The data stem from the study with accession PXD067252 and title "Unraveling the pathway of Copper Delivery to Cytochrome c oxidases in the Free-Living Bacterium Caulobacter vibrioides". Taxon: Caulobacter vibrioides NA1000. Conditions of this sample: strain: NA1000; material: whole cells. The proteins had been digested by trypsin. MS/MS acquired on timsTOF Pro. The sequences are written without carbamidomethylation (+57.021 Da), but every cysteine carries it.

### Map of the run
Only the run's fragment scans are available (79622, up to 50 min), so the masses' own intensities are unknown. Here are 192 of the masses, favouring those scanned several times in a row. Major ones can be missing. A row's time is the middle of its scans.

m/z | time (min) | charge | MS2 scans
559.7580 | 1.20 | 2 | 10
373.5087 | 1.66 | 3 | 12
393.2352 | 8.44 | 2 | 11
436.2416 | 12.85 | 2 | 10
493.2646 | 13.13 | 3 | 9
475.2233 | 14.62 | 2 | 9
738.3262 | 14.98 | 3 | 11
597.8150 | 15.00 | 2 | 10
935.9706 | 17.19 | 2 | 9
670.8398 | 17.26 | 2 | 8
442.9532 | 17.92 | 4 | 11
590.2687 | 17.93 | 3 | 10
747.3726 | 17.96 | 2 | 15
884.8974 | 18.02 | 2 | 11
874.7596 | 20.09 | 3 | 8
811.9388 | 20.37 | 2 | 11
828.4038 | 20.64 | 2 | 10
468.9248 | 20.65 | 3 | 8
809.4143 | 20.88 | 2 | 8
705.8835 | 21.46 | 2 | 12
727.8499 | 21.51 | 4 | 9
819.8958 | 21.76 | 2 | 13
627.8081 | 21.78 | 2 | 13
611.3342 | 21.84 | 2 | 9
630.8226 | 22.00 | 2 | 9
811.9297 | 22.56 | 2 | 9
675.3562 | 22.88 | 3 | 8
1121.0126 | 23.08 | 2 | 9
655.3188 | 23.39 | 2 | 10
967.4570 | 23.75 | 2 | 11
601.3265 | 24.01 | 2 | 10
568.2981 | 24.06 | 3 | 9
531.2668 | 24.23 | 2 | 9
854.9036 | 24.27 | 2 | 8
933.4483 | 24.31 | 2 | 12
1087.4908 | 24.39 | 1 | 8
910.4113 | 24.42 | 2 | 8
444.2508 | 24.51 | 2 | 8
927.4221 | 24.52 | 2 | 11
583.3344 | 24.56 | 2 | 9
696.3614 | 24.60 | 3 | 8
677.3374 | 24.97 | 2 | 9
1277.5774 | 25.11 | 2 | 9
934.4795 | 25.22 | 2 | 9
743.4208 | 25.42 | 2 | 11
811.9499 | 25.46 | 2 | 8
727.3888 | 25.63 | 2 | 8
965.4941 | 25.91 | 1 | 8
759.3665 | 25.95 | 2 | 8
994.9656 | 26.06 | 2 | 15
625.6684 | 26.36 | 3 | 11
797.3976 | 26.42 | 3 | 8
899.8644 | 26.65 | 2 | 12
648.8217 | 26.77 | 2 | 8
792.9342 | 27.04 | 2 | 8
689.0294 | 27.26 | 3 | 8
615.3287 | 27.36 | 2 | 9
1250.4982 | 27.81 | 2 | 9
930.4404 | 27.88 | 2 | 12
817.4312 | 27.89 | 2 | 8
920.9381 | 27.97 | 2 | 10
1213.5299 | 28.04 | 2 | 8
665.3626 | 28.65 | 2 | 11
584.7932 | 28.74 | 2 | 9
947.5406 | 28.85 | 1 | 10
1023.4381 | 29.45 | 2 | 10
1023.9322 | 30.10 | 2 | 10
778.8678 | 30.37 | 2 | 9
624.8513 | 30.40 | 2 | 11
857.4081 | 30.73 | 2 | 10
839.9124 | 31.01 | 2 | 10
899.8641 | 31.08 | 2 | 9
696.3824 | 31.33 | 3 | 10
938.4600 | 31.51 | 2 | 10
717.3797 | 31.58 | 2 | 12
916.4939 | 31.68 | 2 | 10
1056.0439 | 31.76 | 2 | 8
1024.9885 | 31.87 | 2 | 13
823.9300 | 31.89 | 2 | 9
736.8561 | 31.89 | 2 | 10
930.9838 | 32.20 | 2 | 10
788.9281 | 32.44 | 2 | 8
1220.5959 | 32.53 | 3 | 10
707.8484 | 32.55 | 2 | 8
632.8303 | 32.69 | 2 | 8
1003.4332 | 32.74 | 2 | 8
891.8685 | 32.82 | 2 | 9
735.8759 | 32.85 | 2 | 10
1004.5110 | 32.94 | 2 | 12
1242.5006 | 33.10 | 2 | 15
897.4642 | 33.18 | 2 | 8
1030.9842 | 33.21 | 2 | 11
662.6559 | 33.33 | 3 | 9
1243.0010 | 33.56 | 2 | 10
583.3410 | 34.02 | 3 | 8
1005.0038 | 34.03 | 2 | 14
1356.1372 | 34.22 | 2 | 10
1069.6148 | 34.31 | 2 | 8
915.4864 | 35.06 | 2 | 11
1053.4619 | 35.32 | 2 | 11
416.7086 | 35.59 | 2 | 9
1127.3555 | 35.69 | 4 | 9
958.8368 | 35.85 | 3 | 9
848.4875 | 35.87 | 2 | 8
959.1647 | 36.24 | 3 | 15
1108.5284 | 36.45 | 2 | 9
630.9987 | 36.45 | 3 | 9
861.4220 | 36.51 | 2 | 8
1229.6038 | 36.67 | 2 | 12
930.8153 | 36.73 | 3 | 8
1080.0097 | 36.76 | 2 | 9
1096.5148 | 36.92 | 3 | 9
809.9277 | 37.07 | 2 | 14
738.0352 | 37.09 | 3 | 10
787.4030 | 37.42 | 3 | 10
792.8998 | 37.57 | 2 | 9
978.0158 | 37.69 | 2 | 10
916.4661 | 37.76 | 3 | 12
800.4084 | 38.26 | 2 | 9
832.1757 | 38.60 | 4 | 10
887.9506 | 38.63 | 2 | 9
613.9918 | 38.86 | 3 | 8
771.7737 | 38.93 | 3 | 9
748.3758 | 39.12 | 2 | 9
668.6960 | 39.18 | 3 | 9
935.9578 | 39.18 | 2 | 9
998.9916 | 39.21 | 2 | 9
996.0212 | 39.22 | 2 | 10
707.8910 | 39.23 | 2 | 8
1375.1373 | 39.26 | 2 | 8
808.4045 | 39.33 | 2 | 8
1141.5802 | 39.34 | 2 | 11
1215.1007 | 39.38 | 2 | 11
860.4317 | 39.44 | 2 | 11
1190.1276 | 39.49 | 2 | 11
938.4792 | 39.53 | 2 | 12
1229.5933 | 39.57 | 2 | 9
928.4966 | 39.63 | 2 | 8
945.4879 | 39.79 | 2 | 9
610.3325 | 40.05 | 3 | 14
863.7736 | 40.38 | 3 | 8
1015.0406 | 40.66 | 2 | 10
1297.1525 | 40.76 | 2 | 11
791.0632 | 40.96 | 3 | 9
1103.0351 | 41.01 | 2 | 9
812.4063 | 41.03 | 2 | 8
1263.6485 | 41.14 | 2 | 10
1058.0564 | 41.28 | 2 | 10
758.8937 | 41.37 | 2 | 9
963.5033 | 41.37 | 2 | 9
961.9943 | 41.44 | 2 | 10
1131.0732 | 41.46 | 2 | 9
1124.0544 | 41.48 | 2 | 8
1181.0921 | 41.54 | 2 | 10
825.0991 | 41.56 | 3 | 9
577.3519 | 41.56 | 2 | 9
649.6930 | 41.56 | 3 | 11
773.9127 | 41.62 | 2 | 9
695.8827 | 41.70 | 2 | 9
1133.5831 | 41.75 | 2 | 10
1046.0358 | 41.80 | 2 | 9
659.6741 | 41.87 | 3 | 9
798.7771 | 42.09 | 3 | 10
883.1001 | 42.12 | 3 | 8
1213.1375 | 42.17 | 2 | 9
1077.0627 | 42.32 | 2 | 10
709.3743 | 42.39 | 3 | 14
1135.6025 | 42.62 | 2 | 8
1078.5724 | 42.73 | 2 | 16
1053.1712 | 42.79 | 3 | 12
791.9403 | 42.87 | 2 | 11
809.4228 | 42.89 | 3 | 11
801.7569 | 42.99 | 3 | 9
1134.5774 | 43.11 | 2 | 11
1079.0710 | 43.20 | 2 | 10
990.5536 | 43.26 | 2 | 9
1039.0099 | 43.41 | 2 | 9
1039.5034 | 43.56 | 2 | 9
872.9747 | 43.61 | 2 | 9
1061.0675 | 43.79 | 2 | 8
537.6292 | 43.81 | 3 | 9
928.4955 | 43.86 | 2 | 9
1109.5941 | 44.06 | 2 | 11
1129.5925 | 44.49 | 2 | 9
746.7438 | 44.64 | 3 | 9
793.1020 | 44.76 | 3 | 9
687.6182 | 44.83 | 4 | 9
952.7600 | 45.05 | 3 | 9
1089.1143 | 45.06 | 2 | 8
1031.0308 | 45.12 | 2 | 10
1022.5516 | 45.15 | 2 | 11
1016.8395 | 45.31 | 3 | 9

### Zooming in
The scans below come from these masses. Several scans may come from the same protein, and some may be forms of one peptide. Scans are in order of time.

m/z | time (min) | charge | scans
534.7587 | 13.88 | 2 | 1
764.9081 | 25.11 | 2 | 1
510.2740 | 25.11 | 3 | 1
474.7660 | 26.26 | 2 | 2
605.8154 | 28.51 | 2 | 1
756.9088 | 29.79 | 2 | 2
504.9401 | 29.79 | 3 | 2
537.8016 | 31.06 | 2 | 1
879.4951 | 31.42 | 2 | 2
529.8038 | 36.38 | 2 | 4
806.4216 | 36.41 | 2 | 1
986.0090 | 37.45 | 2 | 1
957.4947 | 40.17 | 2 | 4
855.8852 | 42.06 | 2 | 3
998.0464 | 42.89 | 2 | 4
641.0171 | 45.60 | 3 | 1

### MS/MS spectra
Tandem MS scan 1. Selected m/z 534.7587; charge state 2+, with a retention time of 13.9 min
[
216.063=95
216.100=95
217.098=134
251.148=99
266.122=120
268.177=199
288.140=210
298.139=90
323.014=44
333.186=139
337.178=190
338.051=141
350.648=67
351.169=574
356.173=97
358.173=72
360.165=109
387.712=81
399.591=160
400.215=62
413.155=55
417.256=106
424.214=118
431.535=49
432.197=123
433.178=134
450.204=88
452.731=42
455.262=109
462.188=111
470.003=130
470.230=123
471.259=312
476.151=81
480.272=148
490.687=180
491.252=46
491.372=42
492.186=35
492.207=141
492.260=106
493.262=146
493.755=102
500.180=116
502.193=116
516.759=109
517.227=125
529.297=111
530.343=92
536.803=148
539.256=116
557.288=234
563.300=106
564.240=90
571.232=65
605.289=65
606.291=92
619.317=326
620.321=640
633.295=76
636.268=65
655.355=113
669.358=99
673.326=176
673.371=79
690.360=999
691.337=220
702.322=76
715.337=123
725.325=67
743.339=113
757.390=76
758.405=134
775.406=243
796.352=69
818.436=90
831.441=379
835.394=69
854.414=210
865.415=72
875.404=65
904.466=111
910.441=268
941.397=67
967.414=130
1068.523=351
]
Fragment assignments:
216.100 b3
333.186 y3
450.204 b5
491.252 y5
619.317 y7
673.326 y8-NH3
690.360 y8
835.394 y9-H2O
910.441 y10
Match: TGGYAGASASAR
Est. probability: 0.99
Source protein: Articulin (CCNA_00711, A0A0H3C5D9)

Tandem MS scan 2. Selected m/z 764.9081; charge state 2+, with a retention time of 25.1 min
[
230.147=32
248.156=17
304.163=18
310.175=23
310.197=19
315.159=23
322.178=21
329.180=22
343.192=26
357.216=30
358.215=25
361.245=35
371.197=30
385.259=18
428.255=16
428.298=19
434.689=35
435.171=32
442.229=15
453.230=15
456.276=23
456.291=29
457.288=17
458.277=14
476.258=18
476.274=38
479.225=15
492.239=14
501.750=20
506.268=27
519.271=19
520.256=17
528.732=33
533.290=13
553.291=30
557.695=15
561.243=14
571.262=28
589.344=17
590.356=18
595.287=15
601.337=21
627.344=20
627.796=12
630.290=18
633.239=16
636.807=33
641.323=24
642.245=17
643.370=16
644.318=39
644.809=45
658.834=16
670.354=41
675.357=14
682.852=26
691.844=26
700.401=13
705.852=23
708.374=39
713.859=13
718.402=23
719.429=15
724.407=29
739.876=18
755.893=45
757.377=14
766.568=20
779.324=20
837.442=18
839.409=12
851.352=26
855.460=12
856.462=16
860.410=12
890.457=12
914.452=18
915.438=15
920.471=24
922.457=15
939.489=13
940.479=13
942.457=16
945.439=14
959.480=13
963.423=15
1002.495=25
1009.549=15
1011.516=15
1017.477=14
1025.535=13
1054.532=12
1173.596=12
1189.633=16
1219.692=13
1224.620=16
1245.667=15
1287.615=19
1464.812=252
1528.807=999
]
Fragment assignments:
230.147 y2-H2O
248.156 y2
357.216 b3
361.245 y3
456.276 b4
476.274 y4
501.750 y8(2+)
589.344 y5
641.323 b11(2+)
644.318 y11(2+)
682.852 b12-H2O(2+)
691.844 b12(2+)
700.401 y6-H2O
708.374 y12(2+)
718.402 y6
755.893 precursor-H2O(2+)
837.442 y7-H2O
855.460 y7
922.457 b8-H2O
1002.495 y8
1287.615 y11
1528.807 precursor
Match: LKDVAM(ox)HELDLTK
Est. probability: 0.99
Source protein: 2'-deoxycytidine 5'-triphosphate deaminase (CCNA_02320, A0A0H3C8S3)

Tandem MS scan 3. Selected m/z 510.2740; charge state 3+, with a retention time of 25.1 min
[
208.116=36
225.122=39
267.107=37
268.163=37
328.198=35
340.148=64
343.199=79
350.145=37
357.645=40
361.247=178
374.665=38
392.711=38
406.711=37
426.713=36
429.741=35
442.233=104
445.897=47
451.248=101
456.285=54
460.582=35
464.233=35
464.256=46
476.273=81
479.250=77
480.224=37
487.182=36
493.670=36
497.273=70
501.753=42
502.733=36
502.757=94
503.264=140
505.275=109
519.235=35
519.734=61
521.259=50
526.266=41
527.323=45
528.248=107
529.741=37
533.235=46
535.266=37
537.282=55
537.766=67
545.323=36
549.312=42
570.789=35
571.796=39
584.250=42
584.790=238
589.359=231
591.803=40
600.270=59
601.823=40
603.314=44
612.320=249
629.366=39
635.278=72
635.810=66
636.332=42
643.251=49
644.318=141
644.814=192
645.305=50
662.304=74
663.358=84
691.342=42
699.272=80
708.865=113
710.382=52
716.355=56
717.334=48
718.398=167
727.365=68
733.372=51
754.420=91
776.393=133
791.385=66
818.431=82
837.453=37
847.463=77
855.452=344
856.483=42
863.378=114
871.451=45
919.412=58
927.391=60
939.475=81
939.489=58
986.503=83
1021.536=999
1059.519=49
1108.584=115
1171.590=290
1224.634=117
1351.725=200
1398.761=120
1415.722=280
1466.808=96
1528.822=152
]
The same neutral mass as scan 2, in a different charge state and at about the same time. Recurring here: that scan's b4, y3, y4, y6, y7, y8(2+) and y11(2+).
Fragment assignments:
343.199 int KDV
361.247 y3
456.285 b4
476.273 y4
501.753 y8(2+)
527.323 b5
584.790 b10(2+)
589.359 y5
612.320 y11-CH4SO(2+)
635.810 y11-NH3(2+)
644.318 y11(2+)
644.814 y11(2+) 13C
718.398 y6
837.453 y7-H2O
855.452 y7
1351.725 y12-CH4SO
1415.722 y12
Match: LKDVAM(ox)HELDLTK
Est. probability: 0.99
Source protein: 2'-deoxycytidine 5'-triphosphate deaminase (CCNA_02320, A0A0H3C8S3)

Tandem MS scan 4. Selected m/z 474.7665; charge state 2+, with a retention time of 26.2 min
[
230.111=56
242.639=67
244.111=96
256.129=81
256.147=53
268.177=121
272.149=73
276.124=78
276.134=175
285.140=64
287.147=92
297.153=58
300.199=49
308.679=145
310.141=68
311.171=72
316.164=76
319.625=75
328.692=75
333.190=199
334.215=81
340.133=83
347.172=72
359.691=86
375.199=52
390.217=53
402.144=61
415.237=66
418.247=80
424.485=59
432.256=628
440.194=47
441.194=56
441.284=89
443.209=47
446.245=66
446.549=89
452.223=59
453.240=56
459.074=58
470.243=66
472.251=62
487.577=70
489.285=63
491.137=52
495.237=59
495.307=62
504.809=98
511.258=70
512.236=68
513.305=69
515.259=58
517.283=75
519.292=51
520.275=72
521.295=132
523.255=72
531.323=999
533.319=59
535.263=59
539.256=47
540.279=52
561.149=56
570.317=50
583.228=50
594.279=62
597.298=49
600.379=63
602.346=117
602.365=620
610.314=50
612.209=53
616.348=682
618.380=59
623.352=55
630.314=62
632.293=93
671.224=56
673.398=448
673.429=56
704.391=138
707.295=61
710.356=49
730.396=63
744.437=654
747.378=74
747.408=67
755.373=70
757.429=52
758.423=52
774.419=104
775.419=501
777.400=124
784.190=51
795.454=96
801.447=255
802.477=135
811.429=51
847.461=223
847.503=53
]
Fragment assignments:
276.134 b3
316.164 y3-NH3
328.692 y7-NH3(2+)
333.190 y3
347.172 b4
415.237 y4-NH3
432.256 y4
489.285 a6
513.305 y5-H2O
517.283 b6
531.323 y5
602.365 y6
616.348 b7
673.398 y7
744.437 y8
774.419 b9
801.447 y9
Match: FGAAAVVTGR
Est. probability: 0.99
Source protein: DNA polymerase IV (dinB, Q9A5I1)

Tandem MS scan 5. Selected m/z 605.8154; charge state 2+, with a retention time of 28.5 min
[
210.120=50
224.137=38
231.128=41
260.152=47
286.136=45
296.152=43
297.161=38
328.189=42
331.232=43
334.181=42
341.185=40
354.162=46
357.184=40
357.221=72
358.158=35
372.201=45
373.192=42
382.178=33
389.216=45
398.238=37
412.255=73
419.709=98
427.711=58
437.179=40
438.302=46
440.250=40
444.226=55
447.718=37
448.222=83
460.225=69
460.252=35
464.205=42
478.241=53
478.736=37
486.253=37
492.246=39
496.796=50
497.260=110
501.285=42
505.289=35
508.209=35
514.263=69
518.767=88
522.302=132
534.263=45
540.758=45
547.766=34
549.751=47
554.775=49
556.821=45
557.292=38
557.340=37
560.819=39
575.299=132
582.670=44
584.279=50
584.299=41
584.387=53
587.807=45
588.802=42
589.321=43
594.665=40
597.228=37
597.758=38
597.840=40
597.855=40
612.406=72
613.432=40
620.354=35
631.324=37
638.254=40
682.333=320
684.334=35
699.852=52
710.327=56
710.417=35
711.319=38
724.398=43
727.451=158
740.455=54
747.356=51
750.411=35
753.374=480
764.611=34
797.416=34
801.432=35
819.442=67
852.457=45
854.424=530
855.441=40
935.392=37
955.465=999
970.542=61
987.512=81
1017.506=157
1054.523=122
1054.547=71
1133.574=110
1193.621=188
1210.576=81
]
Fragment assignments:
427.711 y7(2+)
440.250 b5-H2O
478.241 y8(2+)
518.767 y9-H2O(2+)
522.302 y4
682.333 y5
753.374 y6
854.424 y7
955.465 y8
1054.547 y9
Match: GVVTTACYIAR
Est. probability: 0.99
Source protein: DNA polymerase IV (dinB, Q9A5I1)

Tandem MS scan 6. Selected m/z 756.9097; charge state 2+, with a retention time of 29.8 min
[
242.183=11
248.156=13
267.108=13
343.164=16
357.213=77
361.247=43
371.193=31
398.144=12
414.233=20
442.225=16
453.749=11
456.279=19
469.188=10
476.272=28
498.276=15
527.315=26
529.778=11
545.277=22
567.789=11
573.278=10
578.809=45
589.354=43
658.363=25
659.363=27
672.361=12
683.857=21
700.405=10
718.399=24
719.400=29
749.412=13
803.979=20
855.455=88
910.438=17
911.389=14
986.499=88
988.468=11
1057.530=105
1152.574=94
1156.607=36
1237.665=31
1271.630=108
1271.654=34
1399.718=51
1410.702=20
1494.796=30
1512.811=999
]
Relative to scan 3, this peptide measures about 16.00 Da lighter. Shared peaks include scan 3's b4, b5, y3, y4, y5, y6 and y7. Moved by the same mass: that scan's y12 to 1399.718.
Fragment assignments:
242.183 b2
248.156 y2
357.213 b3
361.247 y3
414.233 int KDVA
456.279 b4
469.188 int AMHE
476.272 y4
527.315 b5
567.789 b10-H2O(2+)
578.809 y10(2+)
589.354 y5
658.363 b6
683.857 b12(2+)
718.399 y6
855.455 y7
986.499 y8
1057.530 y9
1152.574 b10
1156.607 y10
1271.630 y11
1399.718 y12
1512.811 precursor
Match: LKDVAMHELDLTK
Est. probability: 0.99
Source protein: 2'-deoxycytidine 5'-triphosphate deaminase (CCNA_02320, A0A0H3C8S3)

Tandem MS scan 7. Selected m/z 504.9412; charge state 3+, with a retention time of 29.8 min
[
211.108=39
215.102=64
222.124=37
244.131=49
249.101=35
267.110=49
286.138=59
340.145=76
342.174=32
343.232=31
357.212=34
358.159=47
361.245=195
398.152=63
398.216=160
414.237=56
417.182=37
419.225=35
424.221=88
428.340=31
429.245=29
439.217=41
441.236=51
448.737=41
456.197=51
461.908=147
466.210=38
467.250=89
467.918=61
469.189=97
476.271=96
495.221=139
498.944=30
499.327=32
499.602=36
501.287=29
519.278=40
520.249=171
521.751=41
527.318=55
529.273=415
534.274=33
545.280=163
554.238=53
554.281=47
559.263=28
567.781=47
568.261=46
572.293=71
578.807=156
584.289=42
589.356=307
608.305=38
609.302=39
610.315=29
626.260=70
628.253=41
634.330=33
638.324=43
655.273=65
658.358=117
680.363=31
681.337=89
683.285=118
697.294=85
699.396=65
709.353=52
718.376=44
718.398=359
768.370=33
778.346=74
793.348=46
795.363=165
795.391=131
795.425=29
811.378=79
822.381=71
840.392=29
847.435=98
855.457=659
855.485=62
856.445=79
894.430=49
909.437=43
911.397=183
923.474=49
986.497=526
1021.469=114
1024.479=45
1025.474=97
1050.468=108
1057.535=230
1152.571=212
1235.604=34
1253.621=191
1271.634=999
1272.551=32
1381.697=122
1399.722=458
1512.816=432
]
Same neutral mass as scan 6, in a different charge state and at about the same time. The peaks in common include that scan's y5, y6, y7, y8, y9, y10(2+), y11 and y12.
Fragment assignments:
215.102 int DV
244.131 int KD
267.110 int HE
286.138 int DVA
340.145 int AMH
343.232 y3-H2O
357.212 b3
358.159 int ELD
361.245 y3
398.152 int MHE
398.216 b7(2+)
414.237 int KDVA
417.182 int DVAM
419.225 y7-H2O(2+)
467.250 y12(3+)
469.189 int AMHE
476.271 y4
495.221 int HELD
498.944 precursor-H2O(3+)
499.327 a5
519.278 b9(2+)
527.318 b5
529.273 y9(2+)
567.781 b10-H2O(2+)
578.807 y10(2+)
589.356 y5
658.358 b6
718.398 y6
795.425 b7
855.457 y7
986.497 y8
1057.535 y9
1152.571 b10
1253.621 y11-H2O
1271.634 y11
1399.722 y12
1512.816 precursor
Match: LKDVAMHELDLTK
Est. probability: 0.99
Source protein: 2'-deoxycytidine 5'-triphosphate deaminase (CCNA_02320, A0A0H3C8S3)

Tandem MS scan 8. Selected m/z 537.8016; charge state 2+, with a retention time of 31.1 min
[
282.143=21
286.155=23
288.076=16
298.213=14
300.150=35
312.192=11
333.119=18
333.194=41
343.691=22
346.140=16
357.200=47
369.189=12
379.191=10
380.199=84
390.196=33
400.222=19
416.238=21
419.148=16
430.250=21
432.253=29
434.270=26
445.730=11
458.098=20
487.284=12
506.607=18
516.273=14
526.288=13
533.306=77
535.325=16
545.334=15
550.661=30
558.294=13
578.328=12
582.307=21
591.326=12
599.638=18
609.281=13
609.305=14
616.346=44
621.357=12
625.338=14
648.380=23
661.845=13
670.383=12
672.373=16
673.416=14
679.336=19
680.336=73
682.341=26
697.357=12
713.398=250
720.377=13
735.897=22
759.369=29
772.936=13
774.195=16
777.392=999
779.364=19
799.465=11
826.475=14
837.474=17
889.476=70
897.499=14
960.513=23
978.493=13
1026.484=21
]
Fragment assignments:
298.213 b3
333.194 y3
346.140 int PM(ox)T
380.199 y7-H2O(2+)
432.253 y4
516.273 y5-NH3
533.306 y5
616.346 y6-CH4SO
625.338 b6-H2O
680.336 y6
713.398 y7-CH4SO
759.369 y7-H2O
777.392 y7
826.475 y8-CH4SO
Match: LALPM(ox)TVSAR
Est. probability: 0.99
Source protein: 2'-deoxycytidine 5'-triphosphate deaminase (CCNA_02320, A0A0H3C8S3)

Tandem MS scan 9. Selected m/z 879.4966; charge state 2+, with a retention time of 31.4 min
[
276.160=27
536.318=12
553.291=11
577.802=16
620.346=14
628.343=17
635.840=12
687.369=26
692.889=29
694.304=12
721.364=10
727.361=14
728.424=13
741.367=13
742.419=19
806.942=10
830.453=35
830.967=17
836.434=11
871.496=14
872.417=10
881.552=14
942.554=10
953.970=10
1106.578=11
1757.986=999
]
Fragment assignments:
276.160 y2
536.318 y9(2+)
635.840 b11(2+)
687.369 b6
1757.986 precursor
Match: VPVYIDRPTTQIVEK
Est. probability: 0.60
Next best: something unlisted (0.40)
Source protein: Articulin (CCNA_00711, A0A0H3C5D9), if the peptide is right

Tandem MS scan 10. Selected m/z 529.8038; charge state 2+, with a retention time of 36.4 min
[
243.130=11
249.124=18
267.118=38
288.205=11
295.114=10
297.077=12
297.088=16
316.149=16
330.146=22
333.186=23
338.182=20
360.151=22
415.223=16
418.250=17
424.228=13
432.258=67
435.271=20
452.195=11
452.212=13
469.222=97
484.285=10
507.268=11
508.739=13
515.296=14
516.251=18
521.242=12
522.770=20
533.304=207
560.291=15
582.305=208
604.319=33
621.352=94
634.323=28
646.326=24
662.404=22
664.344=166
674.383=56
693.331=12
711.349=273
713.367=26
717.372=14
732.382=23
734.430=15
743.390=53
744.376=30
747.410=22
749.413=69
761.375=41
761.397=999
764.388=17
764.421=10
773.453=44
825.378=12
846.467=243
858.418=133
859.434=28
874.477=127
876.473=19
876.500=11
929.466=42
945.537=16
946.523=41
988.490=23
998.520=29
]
Against scan 8, this peptide measures about 16.00 Da lighter. The peaks in common include that scan's y3, y4 and y5. Moved by the same mass: that scan's y6 to 664.344, y7 to 761.397.
Fragment assignments:
330.146 int PMT
333.186 y3
415.223 y4-NH3
432.258 y4
515.296 y5-H2O
516.251 int PMTVS
533.304 y5
646.326 y6-H2O
664.344 y6
743.390 y7-H2O
744.376 y7-NH3
761.397 y7
874.477 y8
945.537 y9
Match: LALPMTVSAR
Est. probability: 0.99
Source protein: 2'-deoxycytidine 5'-triphosphate deaminase (CCNA_02320, A0A0H3C8S3)
Looks chimeric with: AGAFELMYR, 2+, precursor 529.26. Ions: y2 338.182, y3 469.222, y4 582.305, y5 711.349, y6 858.418

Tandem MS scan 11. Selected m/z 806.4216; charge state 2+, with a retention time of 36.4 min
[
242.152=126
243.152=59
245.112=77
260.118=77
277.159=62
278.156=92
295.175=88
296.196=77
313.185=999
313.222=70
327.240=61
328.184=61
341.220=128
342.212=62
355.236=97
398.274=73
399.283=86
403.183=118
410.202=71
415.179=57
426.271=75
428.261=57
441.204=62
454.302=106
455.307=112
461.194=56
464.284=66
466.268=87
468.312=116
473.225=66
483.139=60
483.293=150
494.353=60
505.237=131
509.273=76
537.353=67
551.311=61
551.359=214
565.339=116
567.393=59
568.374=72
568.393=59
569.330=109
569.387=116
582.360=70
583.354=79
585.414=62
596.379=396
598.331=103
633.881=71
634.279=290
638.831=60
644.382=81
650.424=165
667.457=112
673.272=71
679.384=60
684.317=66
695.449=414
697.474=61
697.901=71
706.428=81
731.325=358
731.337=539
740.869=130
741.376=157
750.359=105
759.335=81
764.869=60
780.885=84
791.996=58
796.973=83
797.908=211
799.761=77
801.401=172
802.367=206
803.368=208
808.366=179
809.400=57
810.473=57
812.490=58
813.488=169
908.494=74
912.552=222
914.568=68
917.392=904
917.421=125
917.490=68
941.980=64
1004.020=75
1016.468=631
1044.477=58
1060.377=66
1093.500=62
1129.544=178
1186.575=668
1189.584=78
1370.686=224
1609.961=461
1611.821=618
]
Fragment assignments:
242.152 b2
295.175 b3-H2O
313.185 b3
355.236 int ALGL
398.274 a4
426.271 b4
466.268 b5-NH3
483.293 b5
505.237 y5
596.379 b6
634.279 y6
695.449 b7
731.337 y7
740.869 y15-H2O(2+)
741.376 y15-NH3(2+)
797.908 precursor-NH3(2+)
802.367 y8
803.368 y8 13C
810.473 b8
917.392 y9
1016.468 y10
1129.544 y11
1186.575 y12
1370.686 y14
Match: LQALGLVDAPEGGDTR
Est. probability: 0.99
Source protein: dTDP-glucose 4,6-dehydratase (CCNA_01439, A0A0H3C7C2)

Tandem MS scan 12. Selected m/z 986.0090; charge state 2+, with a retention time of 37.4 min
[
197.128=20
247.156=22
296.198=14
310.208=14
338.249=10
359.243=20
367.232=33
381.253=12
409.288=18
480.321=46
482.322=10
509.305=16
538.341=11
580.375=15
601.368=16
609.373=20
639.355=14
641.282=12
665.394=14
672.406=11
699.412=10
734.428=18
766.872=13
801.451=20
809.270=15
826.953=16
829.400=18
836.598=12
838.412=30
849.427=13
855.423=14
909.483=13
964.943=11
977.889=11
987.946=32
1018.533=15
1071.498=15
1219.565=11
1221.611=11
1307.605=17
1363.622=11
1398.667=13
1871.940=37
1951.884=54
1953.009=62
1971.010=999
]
Fragment assignments: none
Match: no confident match

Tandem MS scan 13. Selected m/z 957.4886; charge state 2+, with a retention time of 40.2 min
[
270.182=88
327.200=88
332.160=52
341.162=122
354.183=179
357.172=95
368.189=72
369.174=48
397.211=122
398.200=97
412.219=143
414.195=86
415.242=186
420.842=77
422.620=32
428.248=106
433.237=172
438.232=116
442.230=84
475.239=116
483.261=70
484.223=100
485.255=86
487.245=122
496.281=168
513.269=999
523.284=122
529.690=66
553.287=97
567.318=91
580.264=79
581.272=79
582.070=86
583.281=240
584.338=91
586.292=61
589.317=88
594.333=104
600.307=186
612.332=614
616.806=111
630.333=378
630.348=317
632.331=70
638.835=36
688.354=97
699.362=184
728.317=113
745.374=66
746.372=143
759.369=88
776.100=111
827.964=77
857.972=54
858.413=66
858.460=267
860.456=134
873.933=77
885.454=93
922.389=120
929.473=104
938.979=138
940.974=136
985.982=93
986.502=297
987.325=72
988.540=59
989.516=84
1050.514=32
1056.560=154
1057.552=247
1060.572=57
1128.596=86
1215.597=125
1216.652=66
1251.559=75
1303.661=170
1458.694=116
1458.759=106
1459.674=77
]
Fragment assignments:
357.172 b4
438.232 b5-H2O
513.269 b6
584.338 a7
594.333 b7-H2O
612.332 b7
630.333 y5
699.362 b8
745.374 y6
858.460 y7
929.473 y8
986.502 y9
1057.552 y10
1128.596 y11
1215.597 y12
1458.759 y15
Match: AVADVGVSSAAGALDPTAWR
Est. probability: 0.99
Source protein: DUF4136 domain-containing protein (CCNA_03437, A0A0H3CCA5)

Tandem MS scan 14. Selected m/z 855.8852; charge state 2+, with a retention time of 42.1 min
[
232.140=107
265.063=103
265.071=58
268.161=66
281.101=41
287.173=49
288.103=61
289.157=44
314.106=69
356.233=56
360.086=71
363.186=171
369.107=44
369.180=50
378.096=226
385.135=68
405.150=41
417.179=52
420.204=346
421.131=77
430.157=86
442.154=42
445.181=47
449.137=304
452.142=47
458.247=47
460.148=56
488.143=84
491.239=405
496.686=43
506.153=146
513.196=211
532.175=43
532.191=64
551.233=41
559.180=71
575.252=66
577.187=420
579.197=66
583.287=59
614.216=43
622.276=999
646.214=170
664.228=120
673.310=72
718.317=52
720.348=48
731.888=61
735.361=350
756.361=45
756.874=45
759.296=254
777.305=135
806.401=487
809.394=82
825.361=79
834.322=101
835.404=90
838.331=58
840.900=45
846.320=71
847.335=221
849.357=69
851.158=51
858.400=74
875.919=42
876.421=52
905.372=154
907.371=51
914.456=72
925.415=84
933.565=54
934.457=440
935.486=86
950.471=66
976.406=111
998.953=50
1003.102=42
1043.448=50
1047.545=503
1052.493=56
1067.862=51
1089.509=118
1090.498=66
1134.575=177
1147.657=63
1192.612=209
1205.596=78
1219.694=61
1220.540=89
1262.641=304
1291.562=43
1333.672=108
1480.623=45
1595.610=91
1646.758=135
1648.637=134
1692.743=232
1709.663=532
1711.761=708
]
Fragment assignments:
232.140 y2
360.086 b3-H2O
363.186 y3
378.096 b3
385.135 b4-CH4SO
420.204 y4
442.154 b5-CH4SO
449.137 b4
488.143 b5-H2O
491.239 y5
506.153 b5
513.196 b6-CH4SO
559.180 b6-H2O
577.187 b6
622.276 y6
646.214 b7-H2O
664.228 b7
735.361 y7
759.296 b8-H2O
777.305 b8
806.401 y8
905.372 b9
934.457 y9
976.406 b10
1047.545 y10
1089.509 b11
1134.575 y11
1205.596 y12
1220.540 b12
1262.641 y13
1291.562 b13
1333.672 y14
Match: M(ox)DDAGASLQAIMAGMGR
Est. probability: 0.99
Source protein: Gamma-glutamyl phosphate reductase (proA, A0A0H3CF85)

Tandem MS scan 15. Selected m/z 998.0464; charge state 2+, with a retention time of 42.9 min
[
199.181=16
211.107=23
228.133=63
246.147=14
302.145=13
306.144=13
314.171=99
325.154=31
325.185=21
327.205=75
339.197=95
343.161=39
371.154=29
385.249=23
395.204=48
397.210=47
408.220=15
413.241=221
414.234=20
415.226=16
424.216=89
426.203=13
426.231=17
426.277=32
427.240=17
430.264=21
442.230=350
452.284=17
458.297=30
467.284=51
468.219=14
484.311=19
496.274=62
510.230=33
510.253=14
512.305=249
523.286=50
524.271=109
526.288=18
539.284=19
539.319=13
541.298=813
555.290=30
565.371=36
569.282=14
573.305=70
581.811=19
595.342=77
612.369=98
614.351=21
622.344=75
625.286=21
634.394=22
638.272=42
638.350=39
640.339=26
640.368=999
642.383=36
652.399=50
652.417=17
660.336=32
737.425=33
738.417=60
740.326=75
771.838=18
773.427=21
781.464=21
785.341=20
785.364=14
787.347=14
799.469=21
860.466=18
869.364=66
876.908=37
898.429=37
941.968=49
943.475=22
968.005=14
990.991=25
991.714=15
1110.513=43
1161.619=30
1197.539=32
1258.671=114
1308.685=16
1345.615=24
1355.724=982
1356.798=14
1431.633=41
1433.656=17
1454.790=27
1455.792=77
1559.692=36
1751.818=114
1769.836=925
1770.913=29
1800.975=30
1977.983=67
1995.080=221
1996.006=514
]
Fragment assignments:
211.107 b2-NH3
228.133 b2
314.171 int VDV
327.205 b3
343.161 int QVD
413.241 int VDVV
414.234 a4
424.216 b4-H2O
442.230 b4
458.297 y4
523.286 b5-H2O
524.271 b5-NH3
541.298 b5
612.369 a6
640.368 b6
737.425 b7
860.466 y8
1161.619 y11
1258.671 y12
1355.724 y13
1454.790 y14
1995.080 precursor
Match: VQVDVVPPPGFSSDLPTLK
Est. probability: 0.99
Source protein: Uncharacterized protein (CCNA_01026, A0A0H3C6A8)
Looks chimeric with: LLPLQSFSLQETEDGYR, 2+, precursor 998.51. Ions: y3 395.204, y4 510.230, b5 565.371, b6 652.399, y6 740.326, b7 799.469, y7 869.364, y9 1110.513, y10 1197.539, y12 1431.633, y13 1559.692, y15 1769.836

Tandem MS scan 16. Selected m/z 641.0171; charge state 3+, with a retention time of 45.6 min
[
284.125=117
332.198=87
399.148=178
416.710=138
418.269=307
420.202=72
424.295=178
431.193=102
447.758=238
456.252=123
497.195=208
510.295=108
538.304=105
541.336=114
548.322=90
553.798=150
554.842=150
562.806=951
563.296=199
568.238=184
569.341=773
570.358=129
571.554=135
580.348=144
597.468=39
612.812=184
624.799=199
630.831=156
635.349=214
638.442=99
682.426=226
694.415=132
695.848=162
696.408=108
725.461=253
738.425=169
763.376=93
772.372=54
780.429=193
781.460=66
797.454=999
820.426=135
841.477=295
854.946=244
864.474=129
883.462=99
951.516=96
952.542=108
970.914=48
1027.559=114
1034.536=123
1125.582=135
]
Fragment assignments:
284.125 int PGE
418.269 y4
431.193 int PGEF
447.758 b8(2+)
456.252 b4
553.798 y10-H2O(2+)
562.806 y10(2+)
569.341 b5
635.349 precursor-NH3(3+)
682.426 b6
694.415 y6
695.848 b12(2+)
780.429 b7-NH3
797.454 b7
841.477 y7
951.516 b9
1027.559 y9
Match: RGELLLDPGEFYILASK
Est. probability: 0.99
Source protein: 2'-deoxycytidine 5'-triphosphate deaminase (CCNA_02320, A0A0H3C8S3)

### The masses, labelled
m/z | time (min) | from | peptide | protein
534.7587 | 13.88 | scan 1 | TGGYAGASASAR | Articulin (A0A0H3C5D9)
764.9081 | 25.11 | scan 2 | LKDVAM(ox)HELDLTK | 2'-deoxycytidine 5'-triphosphate deaminase (A0A0H3C8S3)
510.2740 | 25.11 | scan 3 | LKDVAM(ox)HELDLTK | 2'-deoxycytidine 5'-triphosphate deaminase (A0A0H3C8S3)
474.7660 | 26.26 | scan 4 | FGAAAVVTGR | dinB
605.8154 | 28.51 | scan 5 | GVVTTACYIAR | dinB
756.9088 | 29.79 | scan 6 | LKDVAMHELDLTK | 2'-deoxycytidine 5'-triphosphate deaminase (A0A0H3C8S3)
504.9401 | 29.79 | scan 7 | LKDVAMHELDLTK | 2'-deoxycytidine 5'-triphosphate deaminase (A0A0H3C8S3)
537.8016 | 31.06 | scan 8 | LALPM(ox)TVSAR | 2'-deoxycytidine 5'-triphosphate deaminase (A0A0H3C8S3)
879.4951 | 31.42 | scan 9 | VPVYIDRPTTQIVEK (uncertain) | Articulin (A0A0H3C5D9), if the peptide is right
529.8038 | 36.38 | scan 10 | LALPMTVSAR | 2'-deoxycytidine 5'-triphosphate deaminase (A0A0H3C8S3)
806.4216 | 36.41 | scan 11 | LQALGLVDAPEGGDTR | dTDP-glucose 4,6-dehydratase (A0A0H3C7C2)
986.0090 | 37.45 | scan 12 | unknown | -
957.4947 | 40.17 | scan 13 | AVADVGVSSAAGALDPTAWR | DUF4136 domain-containing protein (A0A0H3CCA5)
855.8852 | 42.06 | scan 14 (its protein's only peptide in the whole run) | M(ox)DDAGASLQAIMAGMGR | proA (rests on one peptide)
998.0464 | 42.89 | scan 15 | VQVDVVPPPGFSSDLPTLK | Uncharacterized protein (A0A0H3C6A8)
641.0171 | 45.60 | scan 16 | RGELLLDPGEFYILASK | 2'-deoxycytidine 5'-triphosphate deaminase (A0A0H3C8S3)

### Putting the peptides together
- Scans 2, 3, 6, 7, 8, 10 and 16: 3 peptides of 2'-deoxycytidine 5'-triphosphate deaminase (CCNA_02320, A0A0H3C8S3). These scans cover residues 67-79, 97-106 and 221-237 of its 341 residues.
- Scans 4 and 5: 2 peptides of DNA polymerase IV (dinB, Q9A5I1). These scans cover residues 56-66 and 389-398 of its 403 residues.